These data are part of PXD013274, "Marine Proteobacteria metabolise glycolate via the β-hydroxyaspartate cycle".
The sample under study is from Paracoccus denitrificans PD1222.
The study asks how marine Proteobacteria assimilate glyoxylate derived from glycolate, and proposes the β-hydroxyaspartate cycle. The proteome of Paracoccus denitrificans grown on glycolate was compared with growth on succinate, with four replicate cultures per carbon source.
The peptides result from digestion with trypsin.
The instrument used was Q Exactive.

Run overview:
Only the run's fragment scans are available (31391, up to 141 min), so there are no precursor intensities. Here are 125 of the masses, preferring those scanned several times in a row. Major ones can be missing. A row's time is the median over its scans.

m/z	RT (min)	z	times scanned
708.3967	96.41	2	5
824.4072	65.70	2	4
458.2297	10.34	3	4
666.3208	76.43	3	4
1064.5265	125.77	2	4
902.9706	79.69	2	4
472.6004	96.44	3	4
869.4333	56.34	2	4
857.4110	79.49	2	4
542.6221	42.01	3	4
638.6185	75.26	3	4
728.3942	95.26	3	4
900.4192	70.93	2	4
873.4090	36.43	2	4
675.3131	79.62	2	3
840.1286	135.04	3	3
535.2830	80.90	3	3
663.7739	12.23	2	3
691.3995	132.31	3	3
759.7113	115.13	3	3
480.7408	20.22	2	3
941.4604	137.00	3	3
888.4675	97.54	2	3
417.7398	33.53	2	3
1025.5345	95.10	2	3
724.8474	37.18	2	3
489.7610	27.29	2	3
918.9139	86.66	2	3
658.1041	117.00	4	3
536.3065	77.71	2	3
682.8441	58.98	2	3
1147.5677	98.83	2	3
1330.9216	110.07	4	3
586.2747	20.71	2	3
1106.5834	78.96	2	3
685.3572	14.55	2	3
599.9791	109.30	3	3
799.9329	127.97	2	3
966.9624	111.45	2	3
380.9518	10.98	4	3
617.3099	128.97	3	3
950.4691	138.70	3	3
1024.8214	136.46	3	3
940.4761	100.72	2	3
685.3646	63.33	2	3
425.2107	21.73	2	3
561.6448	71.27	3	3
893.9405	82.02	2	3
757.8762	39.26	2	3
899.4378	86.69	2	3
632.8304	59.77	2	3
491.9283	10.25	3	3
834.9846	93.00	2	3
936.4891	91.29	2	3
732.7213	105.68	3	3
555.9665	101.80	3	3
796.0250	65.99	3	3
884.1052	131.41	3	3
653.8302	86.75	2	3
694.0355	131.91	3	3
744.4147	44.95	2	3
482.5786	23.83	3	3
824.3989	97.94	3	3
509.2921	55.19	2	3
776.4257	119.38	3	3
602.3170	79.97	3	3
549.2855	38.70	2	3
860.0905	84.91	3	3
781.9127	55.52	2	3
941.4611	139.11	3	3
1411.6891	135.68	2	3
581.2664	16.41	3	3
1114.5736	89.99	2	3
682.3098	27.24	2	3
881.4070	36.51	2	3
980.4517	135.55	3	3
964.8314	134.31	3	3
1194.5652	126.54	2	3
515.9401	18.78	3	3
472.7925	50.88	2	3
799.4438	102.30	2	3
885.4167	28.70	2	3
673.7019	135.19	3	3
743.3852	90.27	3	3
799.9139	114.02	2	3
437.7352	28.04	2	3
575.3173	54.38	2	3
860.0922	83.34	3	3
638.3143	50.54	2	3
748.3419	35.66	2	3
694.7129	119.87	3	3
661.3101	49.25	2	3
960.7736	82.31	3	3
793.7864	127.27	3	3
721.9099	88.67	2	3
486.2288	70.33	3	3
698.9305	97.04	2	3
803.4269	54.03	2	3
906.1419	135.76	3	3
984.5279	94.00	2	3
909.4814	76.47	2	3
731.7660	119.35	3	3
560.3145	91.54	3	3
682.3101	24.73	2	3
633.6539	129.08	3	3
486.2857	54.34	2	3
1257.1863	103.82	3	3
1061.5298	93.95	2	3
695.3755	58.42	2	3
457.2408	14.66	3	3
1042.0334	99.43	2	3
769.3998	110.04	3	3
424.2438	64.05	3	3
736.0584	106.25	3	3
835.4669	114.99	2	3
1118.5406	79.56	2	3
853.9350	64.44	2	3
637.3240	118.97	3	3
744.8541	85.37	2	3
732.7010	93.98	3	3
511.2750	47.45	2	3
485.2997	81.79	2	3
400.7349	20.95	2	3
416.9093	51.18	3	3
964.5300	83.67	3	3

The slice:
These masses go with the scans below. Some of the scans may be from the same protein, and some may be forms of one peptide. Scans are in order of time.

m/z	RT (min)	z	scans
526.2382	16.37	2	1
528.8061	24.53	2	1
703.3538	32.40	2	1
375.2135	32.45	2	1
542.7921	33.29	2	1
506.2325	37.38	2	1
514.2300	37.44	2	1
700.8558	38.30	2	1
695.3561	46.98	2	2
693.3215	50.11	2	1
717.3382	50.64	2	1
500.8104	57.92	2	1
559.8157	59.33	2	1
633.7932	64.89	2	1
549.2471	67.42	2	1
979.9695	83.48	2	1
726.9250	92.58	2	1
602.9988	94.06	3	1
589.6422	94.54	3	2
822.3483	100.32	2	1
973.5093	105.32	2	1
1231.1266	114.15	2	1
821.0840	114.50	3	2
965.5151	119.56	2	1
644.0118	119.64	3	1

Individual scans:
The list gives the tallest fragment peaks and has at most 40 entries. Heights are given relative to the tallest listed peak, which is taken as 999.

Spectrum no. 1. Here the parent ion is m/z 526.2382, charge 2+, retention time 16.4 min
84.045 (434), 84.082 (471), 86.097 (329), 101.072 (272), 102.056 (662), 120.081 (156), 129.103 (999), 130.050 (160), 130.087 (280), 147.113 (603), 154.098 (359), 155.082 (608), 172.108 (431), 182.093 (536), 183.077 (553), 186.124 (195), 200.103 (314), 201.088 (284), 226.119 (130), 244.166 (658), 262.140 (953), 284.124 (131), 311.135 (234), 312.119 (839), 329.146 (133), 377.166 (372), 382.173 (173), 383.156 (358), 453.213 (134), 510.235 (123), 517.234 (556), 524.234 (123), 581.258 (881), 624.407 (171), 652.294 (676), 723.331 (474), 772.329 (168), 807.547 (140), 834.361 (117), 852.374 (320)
Sequence: QAEAAGFDDK
Probability: 99%
Assigned peaks: {"imm. E-H2O": 84.045, "imm. K-NH3": 84.082, "a1": 101.072, "imm. E": 102.056, "imm. F": 120.081, "y1-H2O": 129.103, "y1-NH3": 130.087, "y1": 147.113, "a2": 172.108, "b2-H2O": 182.093, "b2-NH3": 183.077, "b2": 200.103, "int. AE": 201.088, "y2": 262.140, "b3-H2O": 311.135, "b3-NH3": 312.119, "b3": 329.146, "y3": 377.166, "b4-H2O": 382.173, "b4-NH3": 383.156, "b5-H2O": 453.213, "b6-H2O": 510.235, "parent-H2O(2+)": 517.234, "y4": 524.234, "y5": 581.258, "y6": 652.294, "y7": 723.331, "b8-H2O": 772.329, "y8-H2O": 834.361, "y8": 852.374}

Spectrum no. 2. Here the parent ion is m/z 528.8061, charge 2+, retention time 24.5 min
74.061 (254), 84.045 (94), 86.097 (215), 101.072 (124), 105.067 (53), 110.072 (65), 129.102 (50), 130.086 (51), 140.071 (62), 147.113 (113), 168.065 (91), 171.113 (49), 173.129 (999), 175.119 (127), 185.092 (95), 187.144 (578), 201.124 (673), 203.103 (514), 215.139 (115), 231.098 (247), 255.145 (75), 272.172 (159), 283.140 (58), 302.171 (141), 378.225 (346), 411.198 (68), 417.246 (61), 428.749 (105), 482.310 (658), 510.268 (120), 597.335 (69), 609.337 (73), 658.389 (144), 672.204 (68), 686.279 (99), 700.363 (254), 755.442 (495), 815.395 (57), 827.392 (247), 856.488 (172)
Sequence: SITPGQQVVK
Probability: 90%
Assigned peaks: {"imm. T": 74.061, "imm. Q-NH3": 84.045, "imm. L/I": 86.097, "imm. Q": 101.072, "y1-H2O": 129.102, "y1-NH3": 130.086, "y1": 147.113, "a2": 173.129, "int. IT-CO": 187.144, "b2": 201.124, "int. IT": 215.139, "int. PGQ": 283.140, "b3": 302.171, "y7(2+)": 378.225, "int. PGQQ": 411.198, "y8(2+)": 428.749, "int. PGQQV": 510.268, "int. PGQQVV": 609.337, "y6": 658.389, "y7": 755.442, "y8": 856.488}

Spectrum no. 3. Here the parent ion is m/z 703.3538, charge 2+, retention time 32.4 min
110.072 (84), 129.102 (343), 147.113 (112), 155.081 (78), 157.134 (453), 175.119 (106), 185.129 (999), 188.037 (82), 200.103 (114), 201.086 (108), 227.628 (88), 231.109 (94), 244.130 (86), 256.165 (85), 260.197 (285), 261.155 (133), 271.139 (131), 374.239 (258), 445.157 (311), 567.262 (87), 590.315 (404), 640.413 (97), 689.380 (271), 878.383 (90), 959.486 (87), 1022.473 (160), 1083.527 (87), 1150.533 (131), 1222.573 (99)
Sequence: IAAGAGM(+15.99)EVSELNK
Probability: 99%
Assigned peaks: {"y1-H2O": 129.102, "y1": 147.113, "a2": 157.134, "b2": 185.129, "int. AAG": 200.103, "y2-NH3": 244.130, "b3": 256.165, "y2": 261.155, "int. AAGA": 271.139, "y3": 374.239, "y11-NH3(2+)": 567.262, "y5": 590.315, "y6": 689.380, "y9": 1022.473, "y11": 1150.533}

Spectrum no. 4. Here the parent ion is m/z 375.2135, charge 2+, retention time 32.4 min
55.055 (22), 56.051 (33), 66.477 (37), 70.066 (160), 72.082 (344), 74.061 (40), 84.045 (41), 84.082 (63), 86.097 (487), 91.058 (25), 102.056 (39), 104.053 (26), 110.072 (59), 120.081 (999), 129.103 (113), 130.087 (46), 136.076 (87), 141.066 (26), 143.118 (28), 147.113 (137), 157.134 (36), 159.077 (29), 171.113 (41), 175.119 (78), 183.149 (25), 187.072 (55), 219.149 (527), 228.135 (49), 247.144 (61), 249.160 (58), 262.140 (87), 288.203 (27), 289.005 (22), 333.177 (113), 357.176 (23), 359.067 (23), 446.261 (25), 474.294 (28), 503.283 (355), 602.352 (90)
Sequence: FVGLGEK
Probability: 99%
Assigned peaks: {"imm. V": 72.082, "imm. E-H2O": 84.045, "imm. K-NH3": 84.082, "imm. L/I": 86.097, "imm. E": 102.056, "imm. F": 120.081, "y1-H2O": 129.103, "y1-NH3": 130.087, "int. GL-CO": 143.118, "y1": 147.113, "int. GE-CO": 159.077, "int. GL": 171.113, "int. GE": 187.072, "a2": 219.149, "int. GLG": 228.135, "b2": 247.144, "y3": 333.177, "int. GLGE": 357.176, "y4": 446.261, "y5": 503.283, "y6": 602.352}

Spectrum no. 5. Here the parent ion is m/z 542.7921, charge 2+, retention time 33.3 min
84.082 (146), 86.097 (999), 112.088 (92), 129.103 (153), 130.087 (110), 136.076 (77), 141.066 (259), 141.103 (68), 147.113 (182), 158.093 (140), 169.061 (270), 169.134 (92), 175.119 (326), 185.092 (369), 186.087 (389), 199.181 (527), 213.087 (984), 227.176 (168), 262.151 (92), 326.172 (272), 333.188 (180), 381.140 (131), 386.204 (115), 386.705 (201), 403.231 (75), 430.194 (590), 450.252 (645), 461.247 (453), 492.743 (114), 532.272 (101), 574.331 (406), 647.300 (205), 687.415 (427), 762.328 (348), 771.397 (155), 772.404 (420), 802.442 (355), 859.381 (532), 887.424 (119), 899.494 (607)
Sequence: ANPDLLQASR
Probability: 99%
Assigned peaks: {"imm. L/I": 86.097, "imm. R-NH3": 112.088, "a2": 158.093, "b2-NH3": 169.061, "y1": 175.119, "int. PD-CO": 185.092, "b2": 186.087, "int. PD": 213.087, "y2": 262.151, "int. PDL": 326.172, "y3": 333.188, "b4-NH3": 381.140, "y8(2+)": 450.252, "y4": 461.247, "y5": 574.331, "y6": 687.415, "y7": 802.442, "y8": 899.494}
Probable co-eluting peptide: LLPDDEVER, 2+, precursor 543.27. Ions: b2 227.176, y3 403.231, y4 532.272, y5 647.300, y6 762.328, y7 859.381

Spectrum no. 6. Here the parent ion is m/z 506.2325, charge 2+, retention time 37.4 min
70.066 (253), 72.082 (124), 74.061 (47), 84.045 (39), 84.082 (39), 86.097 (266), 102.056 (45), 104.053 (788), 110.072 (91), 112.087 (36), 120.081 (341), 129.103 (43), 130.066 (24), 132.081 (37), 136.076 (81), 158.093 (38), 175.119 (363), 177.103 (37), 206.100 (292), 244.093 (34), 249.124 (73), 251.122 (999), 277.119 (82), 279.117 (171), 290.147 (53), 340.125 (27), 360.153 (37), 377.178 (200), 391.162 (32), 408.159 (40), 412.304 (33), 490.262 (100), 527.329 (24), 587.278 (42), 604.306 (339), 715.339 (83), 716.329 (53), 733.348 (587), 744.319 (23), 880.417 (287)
Sequence: MFENLSDR
Probability: 99%
Assigned peaks: {"imm. E-H2O": 84.045, "imm. L/I": 86.097, "imm. E": 102.056, "imm. M": 104.053, "imm. R-NH3": 112.087, "imm. F": 120.081, "y1-NH3": 158.093, "y1": 175.119, "int. EN": 244.093, "int. FE-CO": 249.124, "a2": 251.122, "int. FE": 277.119, "b2": 279.117, "y2": 290.147, "y3-NH3": 360.153, "y3": 377.178, "int. FEN": 391.162, "b3": 408.159, "y4": 490.262, "y5-NH3": 587.278, "y5": 604.306, "y6-H2O": 715.339, "y6-NH3": 716.329, "y6": 733.348, "y7": 880.417}

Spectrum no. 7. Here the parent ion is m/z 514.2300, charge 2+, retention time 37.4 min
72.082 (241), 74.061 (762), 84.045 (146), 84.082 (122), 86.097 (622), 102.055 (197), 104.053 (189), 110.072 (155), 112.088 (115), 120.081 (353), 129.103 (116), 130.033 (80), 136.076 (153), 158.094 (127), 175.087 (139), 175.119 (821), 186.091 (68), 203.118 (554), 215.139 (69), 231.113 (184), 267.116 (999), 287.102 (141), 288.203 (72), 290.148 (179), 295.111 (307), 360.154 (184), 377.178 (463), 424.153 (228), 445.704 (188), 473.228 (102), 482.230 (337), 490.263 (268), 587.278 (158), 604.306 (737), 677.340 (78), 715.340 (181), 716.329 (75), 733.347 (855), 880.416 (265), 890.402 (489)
Against scan 6, the neutral mass is about 16.00 Da heavier. Recurring here: that scan's y1, y2, y3, y4, y5, y6 and y7. Shifted by that mass: scan 6's b2 to 295.111, b3 to 424.153.
Sequence: M(+15.99)FENLSDR
Probability: 99%
Assigned peaks: {"imm. E-H2O": 84.045, "imm. L/I": 86.097, "imm. E": 102.055, "imm. M": 104.053, "imm. R-NH3": 112.088, "imm. F": 120.081, "y1-NH3": 158.094, "y1": 175.119, "b2-CH4SO": 231.113, "a2": 267.116, "y2": 290.148, "b2": 295.111, "y3-NH3": 360.154, "y3": 377.178, "b3": 424.153, "parent-CH4SO(2+)": 482.230, "y4": 490.263, "y5-NH3": 587.278, "y5": 604.306, "y6-H2O": 715.340, "y6": 733.347, "y7": 880.416}

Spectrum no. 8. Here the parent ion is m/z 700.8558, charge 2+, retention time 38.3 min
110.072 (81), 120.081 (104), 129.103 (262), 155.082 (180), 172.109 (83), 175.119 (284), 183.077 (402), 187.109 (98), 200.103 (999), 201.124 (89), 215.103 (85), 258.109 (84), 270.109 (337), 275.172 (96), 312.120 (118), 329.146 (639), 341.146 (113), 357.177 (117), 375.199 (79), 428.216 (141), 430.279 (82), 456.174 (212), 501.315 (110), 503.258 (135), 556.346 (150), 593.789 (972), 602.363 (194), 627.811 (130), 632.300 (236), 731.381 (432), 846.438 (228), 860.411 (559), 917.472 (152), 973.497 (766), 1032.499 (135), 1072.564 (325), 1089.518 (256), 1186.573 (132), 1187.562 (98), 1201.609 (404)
Sequence: AQEVLEVEQAER
Probability: 99%
Assigned peaks: {"a2": 172.109, "y1": 175.119, "b2-NH3": 183.077, "b2": 200.103, "int. QE": 258.109, "b3-NH3": 312.120, "b3": 329.146, "int. QEV": 357.177, "y3": 375.199, "b4": 428.216, "y4": 503.258, "y5": 632.300, "y7": 860.411, "y8": 973.497, "y9": 1072.564, "y10": 1201.609}

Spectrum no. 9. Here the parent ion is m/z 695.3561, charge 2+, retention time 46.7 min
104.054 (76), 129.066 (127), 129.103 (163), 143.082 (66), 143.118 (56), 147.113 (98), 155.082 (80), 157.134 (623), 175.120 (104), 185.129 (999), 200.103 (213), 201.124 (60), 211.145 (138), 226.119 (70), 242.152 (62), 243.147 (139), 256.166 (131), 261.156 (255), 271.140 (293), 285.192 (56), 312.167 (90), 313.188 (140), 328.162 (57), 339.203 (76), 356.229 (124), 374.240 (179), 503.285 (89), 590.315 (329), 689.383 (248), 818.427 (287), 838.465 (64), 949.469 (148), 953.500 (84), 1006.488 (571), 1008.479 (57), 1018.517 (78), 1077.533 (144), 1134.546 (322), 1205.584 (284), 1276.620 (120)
Compared with scan 3, the neutral mass is about 16.00 Da lighter. Shared peaks include scan 3's b2, b3, y1, y2, y3, y5 and y6. Moved by the same mass: scan 3's y9 to 1006.488, y11 to 1134.546.
Sequence: IAAGAGMEVSELNK
Probability: 99%
Assigned peaks: {"imm. M": 104.054, "int. AG": 129.066, "y1-H2O": 129.103, "int. AA": 143.082, "y1": 147.113, "a2": 157.134, "b2": 185.129, "int. AAG": 200.103, "y2-H2O": 243.147, "b3": 256.166, "y2": 261.156, "int. AAGA": 271.140, "a4": 285.192, "b4": 313.188, "y3-H2O": 356.229, "y3": 374.240, "y4": 503.285, "y5": 590.315, "y6": 689.383, "y7": 818.427, "y8": 949.469, "y9": 1006.488, "y10": 1077.533, "y11": 1134.546, "y12": 1205.584, "y13": 1276.620}

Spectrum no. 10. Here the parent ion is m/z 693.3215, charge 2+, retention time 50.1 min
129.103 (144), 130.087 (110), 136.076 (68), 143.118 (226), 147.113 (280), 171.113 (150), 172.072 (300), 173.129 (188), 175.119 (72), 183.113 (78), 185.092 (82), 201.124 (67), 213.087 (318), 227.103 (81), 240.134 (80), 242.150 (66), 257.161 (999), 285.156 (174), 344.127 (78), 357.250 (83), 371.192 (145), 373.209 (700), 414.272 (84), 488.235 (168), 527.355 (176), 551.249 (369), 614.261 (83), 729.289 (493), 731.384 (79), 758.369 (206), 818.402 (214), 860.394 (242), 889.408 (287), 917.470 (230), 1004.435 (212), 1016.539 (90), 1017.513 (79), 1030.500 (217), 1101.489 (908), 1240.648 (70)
Sequence: GGGLPDMGNVDPEK
Probability: 99%
Assigned peaks: {"y1-H2O": 129.103, "y1-NH3": 130.087, "int. GL-CO": 143.118, "y1": 147.113, "int. GL": 171.113, "b3": 172.072, "int. PD-CO": 185.092, "int. PD": 213.087, "int. PE": 227.103, "a4": 257.161, "b4": 285.156, "int. PDM": 344.127, "y3": 373.209, "y4": 488.235, "y10(2+)": 551.249, "int. PDMGNV": 614.261, "y7": 758.369, "y8": 889.408, "y9": 1004.435, "y10": 1101.489}

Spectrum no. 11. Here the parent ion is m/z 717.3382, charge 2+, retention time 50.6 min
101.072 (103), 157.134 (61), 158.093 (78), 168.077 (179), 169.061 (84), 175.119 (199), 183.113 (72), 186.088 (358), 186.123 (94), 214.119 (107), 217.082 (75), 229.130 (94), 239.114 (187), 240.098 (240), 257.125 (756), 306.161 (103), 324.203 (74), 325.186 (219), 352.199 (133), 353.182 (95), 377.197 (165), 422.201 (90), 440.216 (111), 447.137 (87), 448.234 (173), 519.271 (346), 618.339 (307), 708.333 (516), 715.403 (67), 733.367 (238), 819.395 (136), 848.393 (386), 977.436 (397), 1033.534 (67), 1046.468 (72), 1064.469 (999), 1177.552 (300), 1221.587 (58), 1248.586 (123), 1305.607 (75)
Sequence: QGALSEDDVAAAMR
Probability: 99%
Assigned peaks: {"a1": 101.072, "a2": 158.093, "b2-H2O": 168.077, "b2-NH3": 169.061, "y1": 175.119, "b2": 186.088, "int. AAA": 214.119, "int. SE": 217.082, "a3": 229.130, "b3-H2O": 239.114, "b3-NH3": 240.098, "b3": 257.125, "y2": 306.161, "b4-H2O": 352.199, "b4-NH3": 353.182, "y3": 377.197, "b5-NH3": 440.216, "int. SEDD": 447.137, "y4": 448.234, "y5": 519.271, "y6": 618.339, "parent-H2O(2+)": 708.333, "y7": 733.367, "y8": 848.393, "y9": 977.436, "y10": 1064.469, "y11": 1177.552, "y12": 1248.586, "y13": 1305.607}

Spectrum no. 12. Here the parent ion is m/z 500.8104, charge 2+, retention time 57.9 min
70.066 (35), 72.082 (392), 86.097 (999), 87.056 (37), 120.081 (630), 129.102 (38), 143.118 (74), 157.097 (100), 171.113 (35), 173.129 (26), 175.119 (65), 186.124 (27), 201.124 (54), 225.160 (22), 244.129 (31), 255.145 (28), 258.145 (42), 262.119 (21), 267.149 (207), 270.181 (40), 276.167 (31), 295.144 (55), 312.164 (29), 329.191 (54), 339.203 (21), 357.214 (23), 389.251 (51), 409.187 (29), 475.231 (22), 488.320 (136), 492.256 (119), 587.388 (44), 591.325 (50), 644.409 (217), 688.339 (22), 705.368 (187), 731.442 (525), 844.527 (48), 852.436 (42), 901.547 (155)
Sequence: VGISGVVLTR
Probability: 99%
Assigned peaks: {"imm. V": 72.082, "imm. L/I": 86.097, "a2": 129.102, "int. GI-CO": 143.118, "b2": 157.097, "int. GI": 171.113, "int. IS-CO": 173.129, "y1": 175.119, "int. IS": 201.124, "int. SGV": 244.129, "int. GIS": 258.145, "b3": 270.181, "y2": 276.167, "b4-H2O": 339.203, "b4": 357.214, "y3": 389.251, "y4": 488.320, "y5": 587.388, "y6": 644.409, "y7": 731.442, "y8": 844.527, "y9": 901.547}
Probable co-eluting peptide: FFNVYGPR, 2+, precursor 500.25. Ions: b2 295.144, b3 409.187, y4 492.256, y5 591.325, y6 705.368, y7 852.436

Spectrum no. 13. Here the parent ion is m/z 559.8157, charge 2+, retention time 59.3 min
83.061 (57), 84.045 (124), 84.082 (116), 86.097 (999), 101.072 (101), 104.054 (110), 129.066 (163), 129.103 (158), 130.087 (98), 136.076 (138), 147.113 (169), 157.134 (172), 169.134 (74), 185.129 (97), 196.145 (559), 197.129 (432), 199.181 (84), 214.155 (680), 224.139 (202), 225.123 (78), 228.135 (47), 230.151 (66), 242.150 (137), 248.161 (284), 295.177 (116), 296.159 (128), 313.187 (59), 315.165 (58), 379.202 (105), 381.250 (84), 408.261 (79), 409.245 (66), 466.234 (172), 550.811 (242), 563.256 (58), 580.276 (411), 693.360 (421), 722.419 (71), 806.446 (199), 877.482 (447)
Sequence: QIALINSMTK
Probability: 99%
Assigned peaks: {"imm. Q-NH3": 84.045, "imm. K-NH3": 84.082, "imm. L/I": 86.097, "a1": 101.072, "imm. M": 104.054, "y1-H2O": 129.103, "y1-NH3": 130.087, "y1": 147.113, "int. IA-CO": 157.134, "int. IA": 185.129, "a2": 214.155, "b2-H2O": 224.139, "b2-NH3": 225.123, "int. IN": 228.135, "y2-H2O": 230.151, "b2": 242.150, "y2": 248.161, "b3-H2O": 295.177, "b3-NH3": 296.159, "b3": 313.187, "int. INS": 315.165, "y3": 379.202, "b4-H2O": 408.261, "b4-NH3": 409.245, "y4": 466.234, "parent-H2O(2+)": 550.811, "y5-NH3": 563.256, "y5": 580.276, "y6": 693.360, "b7-H2O": 722.419, "y7": 806.446, "y8": 877.482}

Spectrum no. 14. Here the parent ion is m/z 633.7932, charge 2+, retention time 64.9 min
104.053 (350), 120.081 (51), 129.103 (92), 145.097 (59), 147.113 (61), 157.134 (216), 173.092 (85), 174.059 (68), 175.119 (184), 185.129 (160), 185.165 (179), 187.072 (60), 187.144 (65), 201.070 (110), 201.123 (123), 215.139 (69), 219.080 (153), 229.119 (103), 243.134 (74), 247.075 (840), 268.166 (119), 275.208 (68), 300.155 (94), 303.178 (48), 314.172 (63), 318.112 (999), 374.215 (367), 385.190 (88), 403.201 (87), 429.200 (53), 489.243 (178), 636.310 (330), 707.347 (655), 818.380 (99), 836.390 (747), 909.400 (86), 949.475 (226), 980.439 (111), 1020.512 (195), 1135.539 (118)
Sequence: MDALEAFDAQR
Probability: 99%
Assigned peaks: {"imm. M": 104.053, "imm. F": 120.081, "int. AL-CO": 157.134, "y1": 175.119, "int. AL": 185.129, "int. DA": 187.072, "int. LE-CO": 215.139, "a2": 219.080, "int. LE": 243.134, "b2": 247.075, "int. DAL": 300.155, "y2": 303.178, "int. ALE": 314.172, "b3": 318.112, "y3": 374.215, "int. DALE": 429.200, "y4": 489.243, "y5": 636.310, "y6": 707.347, "y7-H2O": 818.380, "y7": 836.390, "y8": 949.475, "y9": 1020.512, "y10": 1135.539}

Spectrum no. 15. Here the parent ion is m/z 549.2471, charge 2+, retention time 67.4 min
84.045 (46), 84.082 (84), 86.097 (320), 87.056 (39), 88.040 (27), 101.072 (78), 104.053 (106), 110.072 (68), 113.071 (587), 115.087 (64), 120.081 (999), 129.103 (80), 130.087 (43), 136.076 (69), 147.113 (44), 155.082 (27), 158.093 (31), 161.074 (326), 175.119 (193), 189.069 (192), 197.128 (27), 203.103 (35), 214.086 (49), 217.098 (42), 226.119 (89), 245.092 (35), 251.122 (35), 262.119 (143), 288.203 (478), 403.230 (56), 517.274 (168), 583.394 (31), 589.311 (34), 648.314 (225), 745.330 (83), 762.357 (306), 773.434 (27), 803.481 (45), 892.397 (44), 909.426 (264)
Sequence: GMFNMNDLR
Probability: 99%
Assigned peaks: {"imm. L/I": 86.097, "imm. N": 87.056, "imm. D": 88.040, "imm. M": 104.053, "imm. F": 120.081, "y1-NH3": 158.093, "a2": 161.074, "y1": 175.119, "b2": 189.069, "int. FN": 262.119, "y2": 288.203, "y3": 403.230, "y4": 517.274, "y5": 648.314, "y6-NH3": 745.330, "y6": 762.357, "y7-NH3": 892.397, "y7": 909.426}

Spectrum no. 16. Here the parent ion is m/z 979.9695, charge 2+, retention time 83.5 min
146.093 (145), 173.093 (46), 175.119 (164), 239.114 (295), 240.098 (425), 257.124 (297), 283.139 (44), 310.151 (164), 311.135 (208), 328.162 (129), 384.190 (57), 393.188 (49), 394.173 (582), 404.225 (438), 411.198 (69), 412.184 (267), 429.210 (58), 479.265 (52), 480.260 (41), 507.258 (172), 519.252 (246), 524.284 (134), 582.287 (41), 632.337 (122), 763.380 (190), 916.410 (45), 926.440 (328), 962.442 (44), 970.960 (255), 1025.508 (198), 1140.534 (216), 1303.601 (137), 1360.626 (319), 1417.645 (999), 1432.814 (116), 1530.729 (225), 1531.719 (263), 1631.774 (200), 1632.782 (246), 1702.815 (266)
Sequence: QQATLGGYDVYMLDTAGR
Probability: 99%
Assigned peaks: {"int. AT": 173.093, "y1": 175.119, "b2-H2O": 239.114, "b2-NH3": 240.098, "b2": 257.124, "b3-H2O": 310.151, "b3-NH3": 311.135, "b3": 328.162, "y4": 404.225, "b4-H2O": 411.198, "b4-NH3": 412.184, "b4": 429.210, "y5": 519.252, "b5-H2O": 524.284, "b6-NH3": 582.287, "y6": 632.337, "y7": 763.380, "b9-H2O": 916.410, "y8": 926.440, "parent-H2O(2+)": 970.960, "y9": 1025.508, "y10": 1140.534, "y11": 1303.601, "y12": 1360.626, "y13": 1417.645, "y14": 1530.729, "y15": 1631.774, "y15 isotope": 1632.782, "y16": 1702.815}

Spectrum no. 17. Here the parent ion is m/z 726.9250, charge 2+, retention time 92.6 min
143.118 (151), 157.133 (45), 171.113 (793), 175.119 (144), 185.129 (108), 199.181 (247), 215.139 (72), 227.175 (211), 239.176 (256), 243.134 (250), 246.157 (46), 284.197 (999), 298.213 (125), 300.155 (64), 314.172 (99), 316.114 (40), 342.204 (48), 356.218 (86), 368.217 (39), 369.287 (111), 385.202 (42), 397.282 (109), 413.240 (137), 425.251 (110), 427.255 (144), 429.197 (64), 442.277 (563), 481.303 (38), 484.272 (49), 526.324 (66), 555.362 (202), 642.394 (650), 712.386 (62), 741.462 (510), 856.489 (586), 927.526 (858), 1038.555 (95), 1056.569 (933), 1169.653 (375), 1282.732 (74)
Sequence: VALLEADVSLPVAR
Probability: 99%
Assigned peaks: {"a2": 143.118, "int. AL-CO": 157.133, "b2": 171.113, "y1": 175.119, "int. AL": 185.129, "int. LL-CO": 199.181, "int. LE-CO": 215.139, "int. LL": 227.175, "int. LE": 243.134, "y2": 246.157, "b3": 284.197, "int. ALL": 298.213, "int. LEA": 314.172, "int. EAD": 316.114, "int. LLE": 356.218, "a4": 369.287, "b4": 397.282, "y4-NH3": 425.251, "int. ALLE": 427.255, "int. LEAD": 429.197, "y4": 442.277, "b5": 526.324, "y5": 555.362, "y6": 642.394, "b7": 712.386, "y7": 741.462, "y8": 856.489, "y9": 927.526, "y10-H2O": 1038.555, "y10": 1056.569, "y11": 1169.653, "y12": 1282.732}

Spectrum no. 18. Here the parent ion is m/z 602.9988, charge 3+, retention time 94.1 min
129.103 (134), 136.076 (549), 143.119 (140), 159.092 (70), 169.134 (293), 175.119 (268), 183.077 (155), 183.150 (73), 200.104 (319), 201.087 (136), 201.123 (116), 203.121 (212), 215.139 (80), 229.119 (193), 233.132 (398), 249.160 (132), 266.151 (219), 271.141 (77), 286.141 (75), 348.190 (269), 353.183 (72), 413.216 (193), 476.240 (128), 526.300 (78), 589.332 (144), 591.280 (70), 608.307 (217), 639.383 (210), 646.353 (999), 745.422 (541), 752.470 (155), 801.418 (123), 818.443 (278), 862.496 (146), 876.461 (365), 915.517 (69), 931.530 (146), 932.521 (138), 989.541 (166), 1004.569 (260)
Sequence: IDNPPAPILMVGLQGSGK
Probability: 99%
Assigned peaks: {"y1-H2O": 129.103, "a2": 201.123, "b2": 229.119, "int. PPA": 266.151, "y4": 348.190, "y5": 476.240, "y6": 589.332, "b6-NH3": 591.280, "b6": 608.307, "y7": 646.353, "y8": 745.422, "b8-NH3": 801.418, "b8": 818.443, "y9": 876.461, "b9": 931.530, "y10": 989.541}
Probable co-eluting peptide: M(+15.99)IAELEDAYILLHEK, 3+, precursor 601.98. Ions: y3 413.216, y4 526.300, y5 639.383, y6 752.470

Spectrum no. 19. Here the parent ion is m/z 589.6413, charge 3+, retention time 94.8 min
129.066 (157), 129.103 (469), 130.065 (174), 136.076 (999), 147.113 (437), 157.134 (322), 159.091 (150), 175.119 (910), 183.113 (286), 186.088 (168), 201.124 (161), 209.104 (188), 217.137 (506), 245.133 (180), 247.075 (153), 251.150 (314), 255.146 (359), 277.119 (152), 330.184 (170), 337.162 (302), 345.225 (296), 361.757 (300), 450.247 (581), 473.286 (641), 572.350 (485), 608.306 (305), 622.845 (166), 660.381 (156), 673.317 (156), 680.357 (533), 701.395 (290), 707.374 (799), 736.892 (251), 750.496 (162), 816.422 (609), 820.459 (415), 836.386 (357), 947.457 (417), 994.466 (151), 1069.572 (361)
Sequence: LHIDEVLMDEVQAVR
Probability: 99%
Assigned peaks: {"y1": 175.119, "b2": 251.150, "y3": 345.225, "y4": 473.286, "y5": 572.350, "b5": 608.306, "y6": 701.395, "b6": 707.374, "y7": 816.422, "b7": 820.459, "y8": 947.457}

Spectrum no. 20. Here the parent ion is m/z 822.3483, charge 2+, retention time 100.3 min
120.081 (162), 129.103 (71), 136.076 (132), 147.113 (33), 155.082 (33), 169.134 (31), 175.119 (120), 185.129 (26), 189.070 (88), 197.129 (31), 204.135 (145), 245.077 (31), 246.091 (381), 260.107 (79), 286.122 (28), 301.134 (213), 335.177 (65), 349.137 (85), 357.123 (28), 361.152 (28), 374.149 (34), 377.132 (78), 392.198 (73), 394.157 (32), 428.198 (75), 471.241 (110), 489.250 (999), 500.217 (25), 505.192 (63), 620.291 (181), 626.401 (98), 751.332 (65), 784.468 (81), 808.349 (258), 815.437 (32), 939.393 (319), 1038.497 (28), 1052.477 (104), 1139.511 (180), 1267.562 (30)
Sequence: MGGMQSIMGMMPGMGK
Probability: 99%
Assigned peaks: {"y1-H2O": 129.103, "y1": 147.113, "int. PG": 155.082, "b2": 189.070, "y2": 204.135, "b3": 246.091, "int. MQ": 260.107, "int. MPG": 286.122, "y3": 335.177, "a4": 349.137, "int. GGMQ": 374.149, "b4": 377.132, "y4": 392.198, "y5": 489.250, "b5": 505.192, "y6": 620.291, "y7": 751.332, "y8": 808.349, "y9": 939.393, "y10": 1052.477, "y11": 1139.511, "y12": 1267.562}

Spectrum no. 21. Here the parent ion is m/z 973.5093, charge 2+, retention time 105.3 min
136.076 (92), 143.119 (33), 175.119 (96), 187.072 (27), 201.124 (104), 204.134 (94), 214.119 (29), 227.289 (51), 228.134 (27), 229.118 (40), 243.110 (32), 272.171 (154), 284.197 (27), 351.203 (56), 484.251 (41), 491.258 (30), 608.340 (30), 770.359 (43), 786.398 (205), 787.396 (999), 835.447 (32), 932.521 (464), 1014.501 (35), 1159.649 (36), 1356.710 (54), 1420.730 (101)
Sequence: GLGGQLGGM(+15.99)NLPGGLSGLFGK
Probability: 90%
Assigned peaks: {"a2": 143.119, "y2": 204.134, "b3": 228.134, "int. GGQ": 243.110, "y3": 351.203, "y6": 608.340, "y10": 932.521, "b11": 1014.501, "y12": 1159.649, "y15": 1420.730}

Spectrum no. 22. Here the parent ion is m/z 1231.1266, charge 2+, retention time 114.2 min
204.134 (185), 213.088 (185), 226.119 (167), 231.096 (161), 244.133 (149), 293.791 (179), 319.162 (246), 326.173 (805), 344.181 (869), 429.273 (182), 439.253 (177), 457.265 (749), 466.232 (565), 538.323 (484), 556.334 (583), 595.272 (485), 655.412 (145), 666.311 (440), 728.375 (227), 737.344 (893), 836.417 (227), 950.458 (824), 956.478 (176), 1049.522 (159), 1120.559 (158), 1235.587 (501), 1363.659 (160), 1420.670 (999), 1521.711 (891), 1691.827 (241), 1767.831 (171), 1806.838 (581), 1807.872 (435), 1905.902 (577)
Sequence: ETLLVVDGLTGQDAVNVAAEFDGK
Probability: 99%
Assigned peaks: {"y2": 204.134, "b2-H2O": 213.088, "b2": 231.096, "y3": 319.162, "b3-H2O": 326.173, "b3": 344.181, "a4": 429.273, "b4-H2O": 439.253, "b4": 457.265, "y4": 466.232, "b5-H2O": 538.323, "b5": 556.334, "y5": 595.272, "b6": 655.412, "y6": 666.311, "y7": 737.344, "y8": 836.417, "y9": 950.458, "y10": 1049.522, "y11": 1120.559, "y12": 1235.587, "y13": 1363.659, "y14": 1420.670, "y15": 1521.711, "y17": 1691.827, "y18": 1806.838, "y19": 1905.902}

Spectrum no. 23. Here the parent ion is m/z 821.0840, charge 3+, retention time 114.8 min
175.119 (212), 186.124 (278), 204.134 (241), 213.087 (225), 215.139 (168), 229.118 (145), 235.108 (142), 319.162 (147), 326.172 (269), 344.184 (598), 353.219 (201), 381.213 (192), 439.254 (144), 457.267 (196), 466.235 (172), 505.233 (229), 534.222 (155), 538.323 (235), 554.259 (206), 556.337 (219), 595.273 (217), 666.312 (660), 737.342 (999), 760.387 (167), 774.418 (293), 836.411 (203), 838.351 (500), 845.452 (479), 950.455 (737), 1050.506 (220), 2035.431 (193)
Same neutral mass as scan 22, in a different charge state. Recurring here: scan 22's y2, y3, y4, y5, y6, y7, y8 and y9.
Sequence: ETLLVVDGLTGQDAVNVAAEFDGK
Probability: 90%
Assigned peaks: {"y2-H2O": 186.124, "y2": 204.134, "b2-H2O": 213.087, "int. TL": 215.139, "y3": 319.162, "b3-H2O": 326.172, "b3": 344.184, "b4-H2O": 439.254, "b4": 457.267, "y4": 466.235, "b5-H2O": 538.323, "b5": 556.337, "y5": 595.273, "y6": 666.312, "y7": 737.342, "y8": 836.411, "y9": 950.455}

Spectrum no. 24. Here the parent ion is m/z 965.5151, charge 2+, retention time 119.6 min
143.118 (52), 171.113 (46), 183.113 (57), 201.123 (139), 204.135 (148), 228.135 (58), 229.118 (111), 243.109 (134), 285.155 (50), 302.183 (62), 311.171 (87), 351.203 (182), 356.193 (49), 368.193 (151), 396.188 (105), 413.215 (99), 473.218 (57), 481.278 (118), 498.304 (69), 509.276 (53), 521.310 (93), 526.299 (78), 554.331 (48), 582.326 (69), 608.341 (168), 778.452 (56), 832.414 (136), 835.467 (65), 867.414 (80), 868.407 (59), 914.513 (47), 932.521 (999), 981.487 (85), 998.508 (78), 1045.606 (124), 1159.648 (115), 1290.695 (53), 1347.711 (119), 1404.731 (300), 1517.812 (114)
Compared with scan 21, the neutral mass is about 15.99 Da lighter. The peaks in common include that scan's b3, y2, y3, y6, y10 and y12. Moved by the same mass: scan 21's b11 to 998.508, y15 to 1404.731.
Sequence: GLGGQLGGMNLPGGLSGLFGK
Probability: 99%
Assigned peaks: {"a2": 143.118, "b2": 171.113, "int. LS-H2O": 183.113, "int. LS": 201.123, "y2": 204.135, "b3": 228.135, "int. GGQ": 243.109, "b4": 285.155, "y3": 351.203, "int. LGGQ": 356.193, "b5-NH3": 396.188, "b5": 413.215, "a6": 498.304, "b6-NH3": 509.276, "y5": 521.310, "b6": 526.299, "y6": 608.341, "y8": 778.452, "y9": 835.467, "b10-H2O": 867.414, "b10-NH3": 868.407, "y10-H2O": 914.513, "y10": 932.521, "b11-NH3": 981.487, "b11": 998.508, "y11": 1045.606, "y12": 1159.648, "y13": 1290.695, "y14": 1347.711, "y15": 1404.731, "y16": 1517.812}

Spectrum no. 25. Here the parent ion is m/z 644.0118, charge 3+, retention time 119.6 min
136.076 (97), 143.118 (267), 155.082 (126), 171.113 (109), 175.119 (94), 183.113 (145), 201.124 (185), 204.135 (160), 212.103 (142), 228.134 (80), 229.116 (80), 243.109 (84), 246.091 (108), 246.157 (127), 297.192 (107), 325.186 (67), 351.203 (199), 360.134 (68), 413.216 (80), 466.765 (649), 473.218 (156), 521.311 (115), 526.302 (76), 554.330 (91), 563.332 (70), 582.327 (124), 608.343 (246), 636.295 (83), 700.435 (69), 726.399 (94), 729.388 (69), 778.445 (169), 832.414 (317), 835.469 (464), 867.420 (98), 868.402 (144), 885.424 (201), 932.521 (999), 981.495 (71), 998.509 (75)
Same neutral mass as scan 24, in a different charge state and at about the same time. The peaks in common include that scan's b11, y2, y3, y5, y6, y8, y9 and y10.
Sequence: GLGGQLGGMNLPGGLSGLFGK
Probability: 99%
Assigned peaks: {"a2": 143.118, "int. PG": 155.082, "b2": 171.113, "int. LS-H2O": 183.113, "int. LS": 201.124, "y2": 204.135, "int. PGG": 212.103, "b3": 228.134, "int. GGQ": 243.109, "int. MN": 246.091, "int. NLP": 325.186, "y3": 351.203, "int. GGMN": 360.134, "b5": 413.216, "y10(2+)": 466.765, "y5": 521.311, "b6": 526.302, "y6": 608.343, "y8": 778.445, "y9": 835.469, "b10-H2O": 867.420, "b10-NH3": 868.402, "b10": 885.424, "y10": 932.521, "b11-NH3": 981.495, "b11": 998.509}

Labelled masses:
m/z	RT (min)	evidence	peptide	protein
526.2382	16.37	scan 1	QAEAAGFDDK	ffh
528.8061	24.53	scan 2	SITPGQQVVK	ffh
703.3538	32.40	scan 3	IAAGAGM(+15.99)EVSELNK	ffh
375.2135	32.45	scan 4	FVGLGEK	ffh
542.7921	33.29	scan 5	ANPDLLQASR	ffh
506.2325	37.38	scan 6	MFENLSDR	ffh
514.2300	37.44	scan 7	M(+15.99)FENLSDR	ffh
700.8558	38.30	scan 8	AQEVLEVEQAER	ffh
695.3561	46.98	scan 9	IAAGAGMEVSELNK	ffh
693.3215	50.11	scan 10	GGGLPDMGNVDPEK	ffh
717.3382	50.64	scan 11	QGALSEDDVAAAMR	ffh
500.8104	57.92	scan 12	VGISGVVLTR	ffh
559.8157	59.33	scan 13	QIALINSMTK	ffh
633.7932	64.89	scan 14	MDALEAFDAQR	ffh
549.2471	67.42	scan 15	GMFNMNDLR	ffh
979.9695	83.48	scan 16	QQATLGGYDVYMLDTAGR	ffh
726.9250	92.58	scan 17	VALLEADVSLPVAR	ffh
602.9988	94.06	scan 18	IDNPPAPILMVGLQGSGK	ffh
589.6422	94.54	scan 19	LHIDEVLMDEVQAVR	ffh
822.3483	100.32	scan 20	MGGMQSIMGMMPGMGK	ffh
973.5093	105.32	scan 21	GLGGQLGGM(+15.99)NLPGGLSGLFGK	ffh
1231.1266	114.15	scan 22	ETLLVVDGLTGQDAVNVAAEFDGK	ffh
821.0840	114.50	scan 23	ETLLVVDGLTGQDAVNVAAEFDGK	ffh
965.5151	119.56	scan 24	GLGGQLGGMNLPGGLSGLFGK	ffh
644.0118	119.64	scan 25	GLGGQLGGMNLPGGLSGLFGK	ffh

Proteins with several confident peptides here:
- Scans 1, 2, 3, 4, 5, 6, 7, 8, 9, 10, 11, 12, 13, 14, 15, 16, 17, 18, 19, 20, 21, 22, 23, 24 and 25: 20 peptides of Signal recognition particle protein (ffh, A1B8V0). These scans cover residues 1-8, 19-32, 36-49, 67-76, 97-114, 178-210, 217-250, 273-290, 308-319, 327-335, 344-359, 363-372, 377-386, 390-399, 403-416, 451-464 and 477-497 of its 498 residues.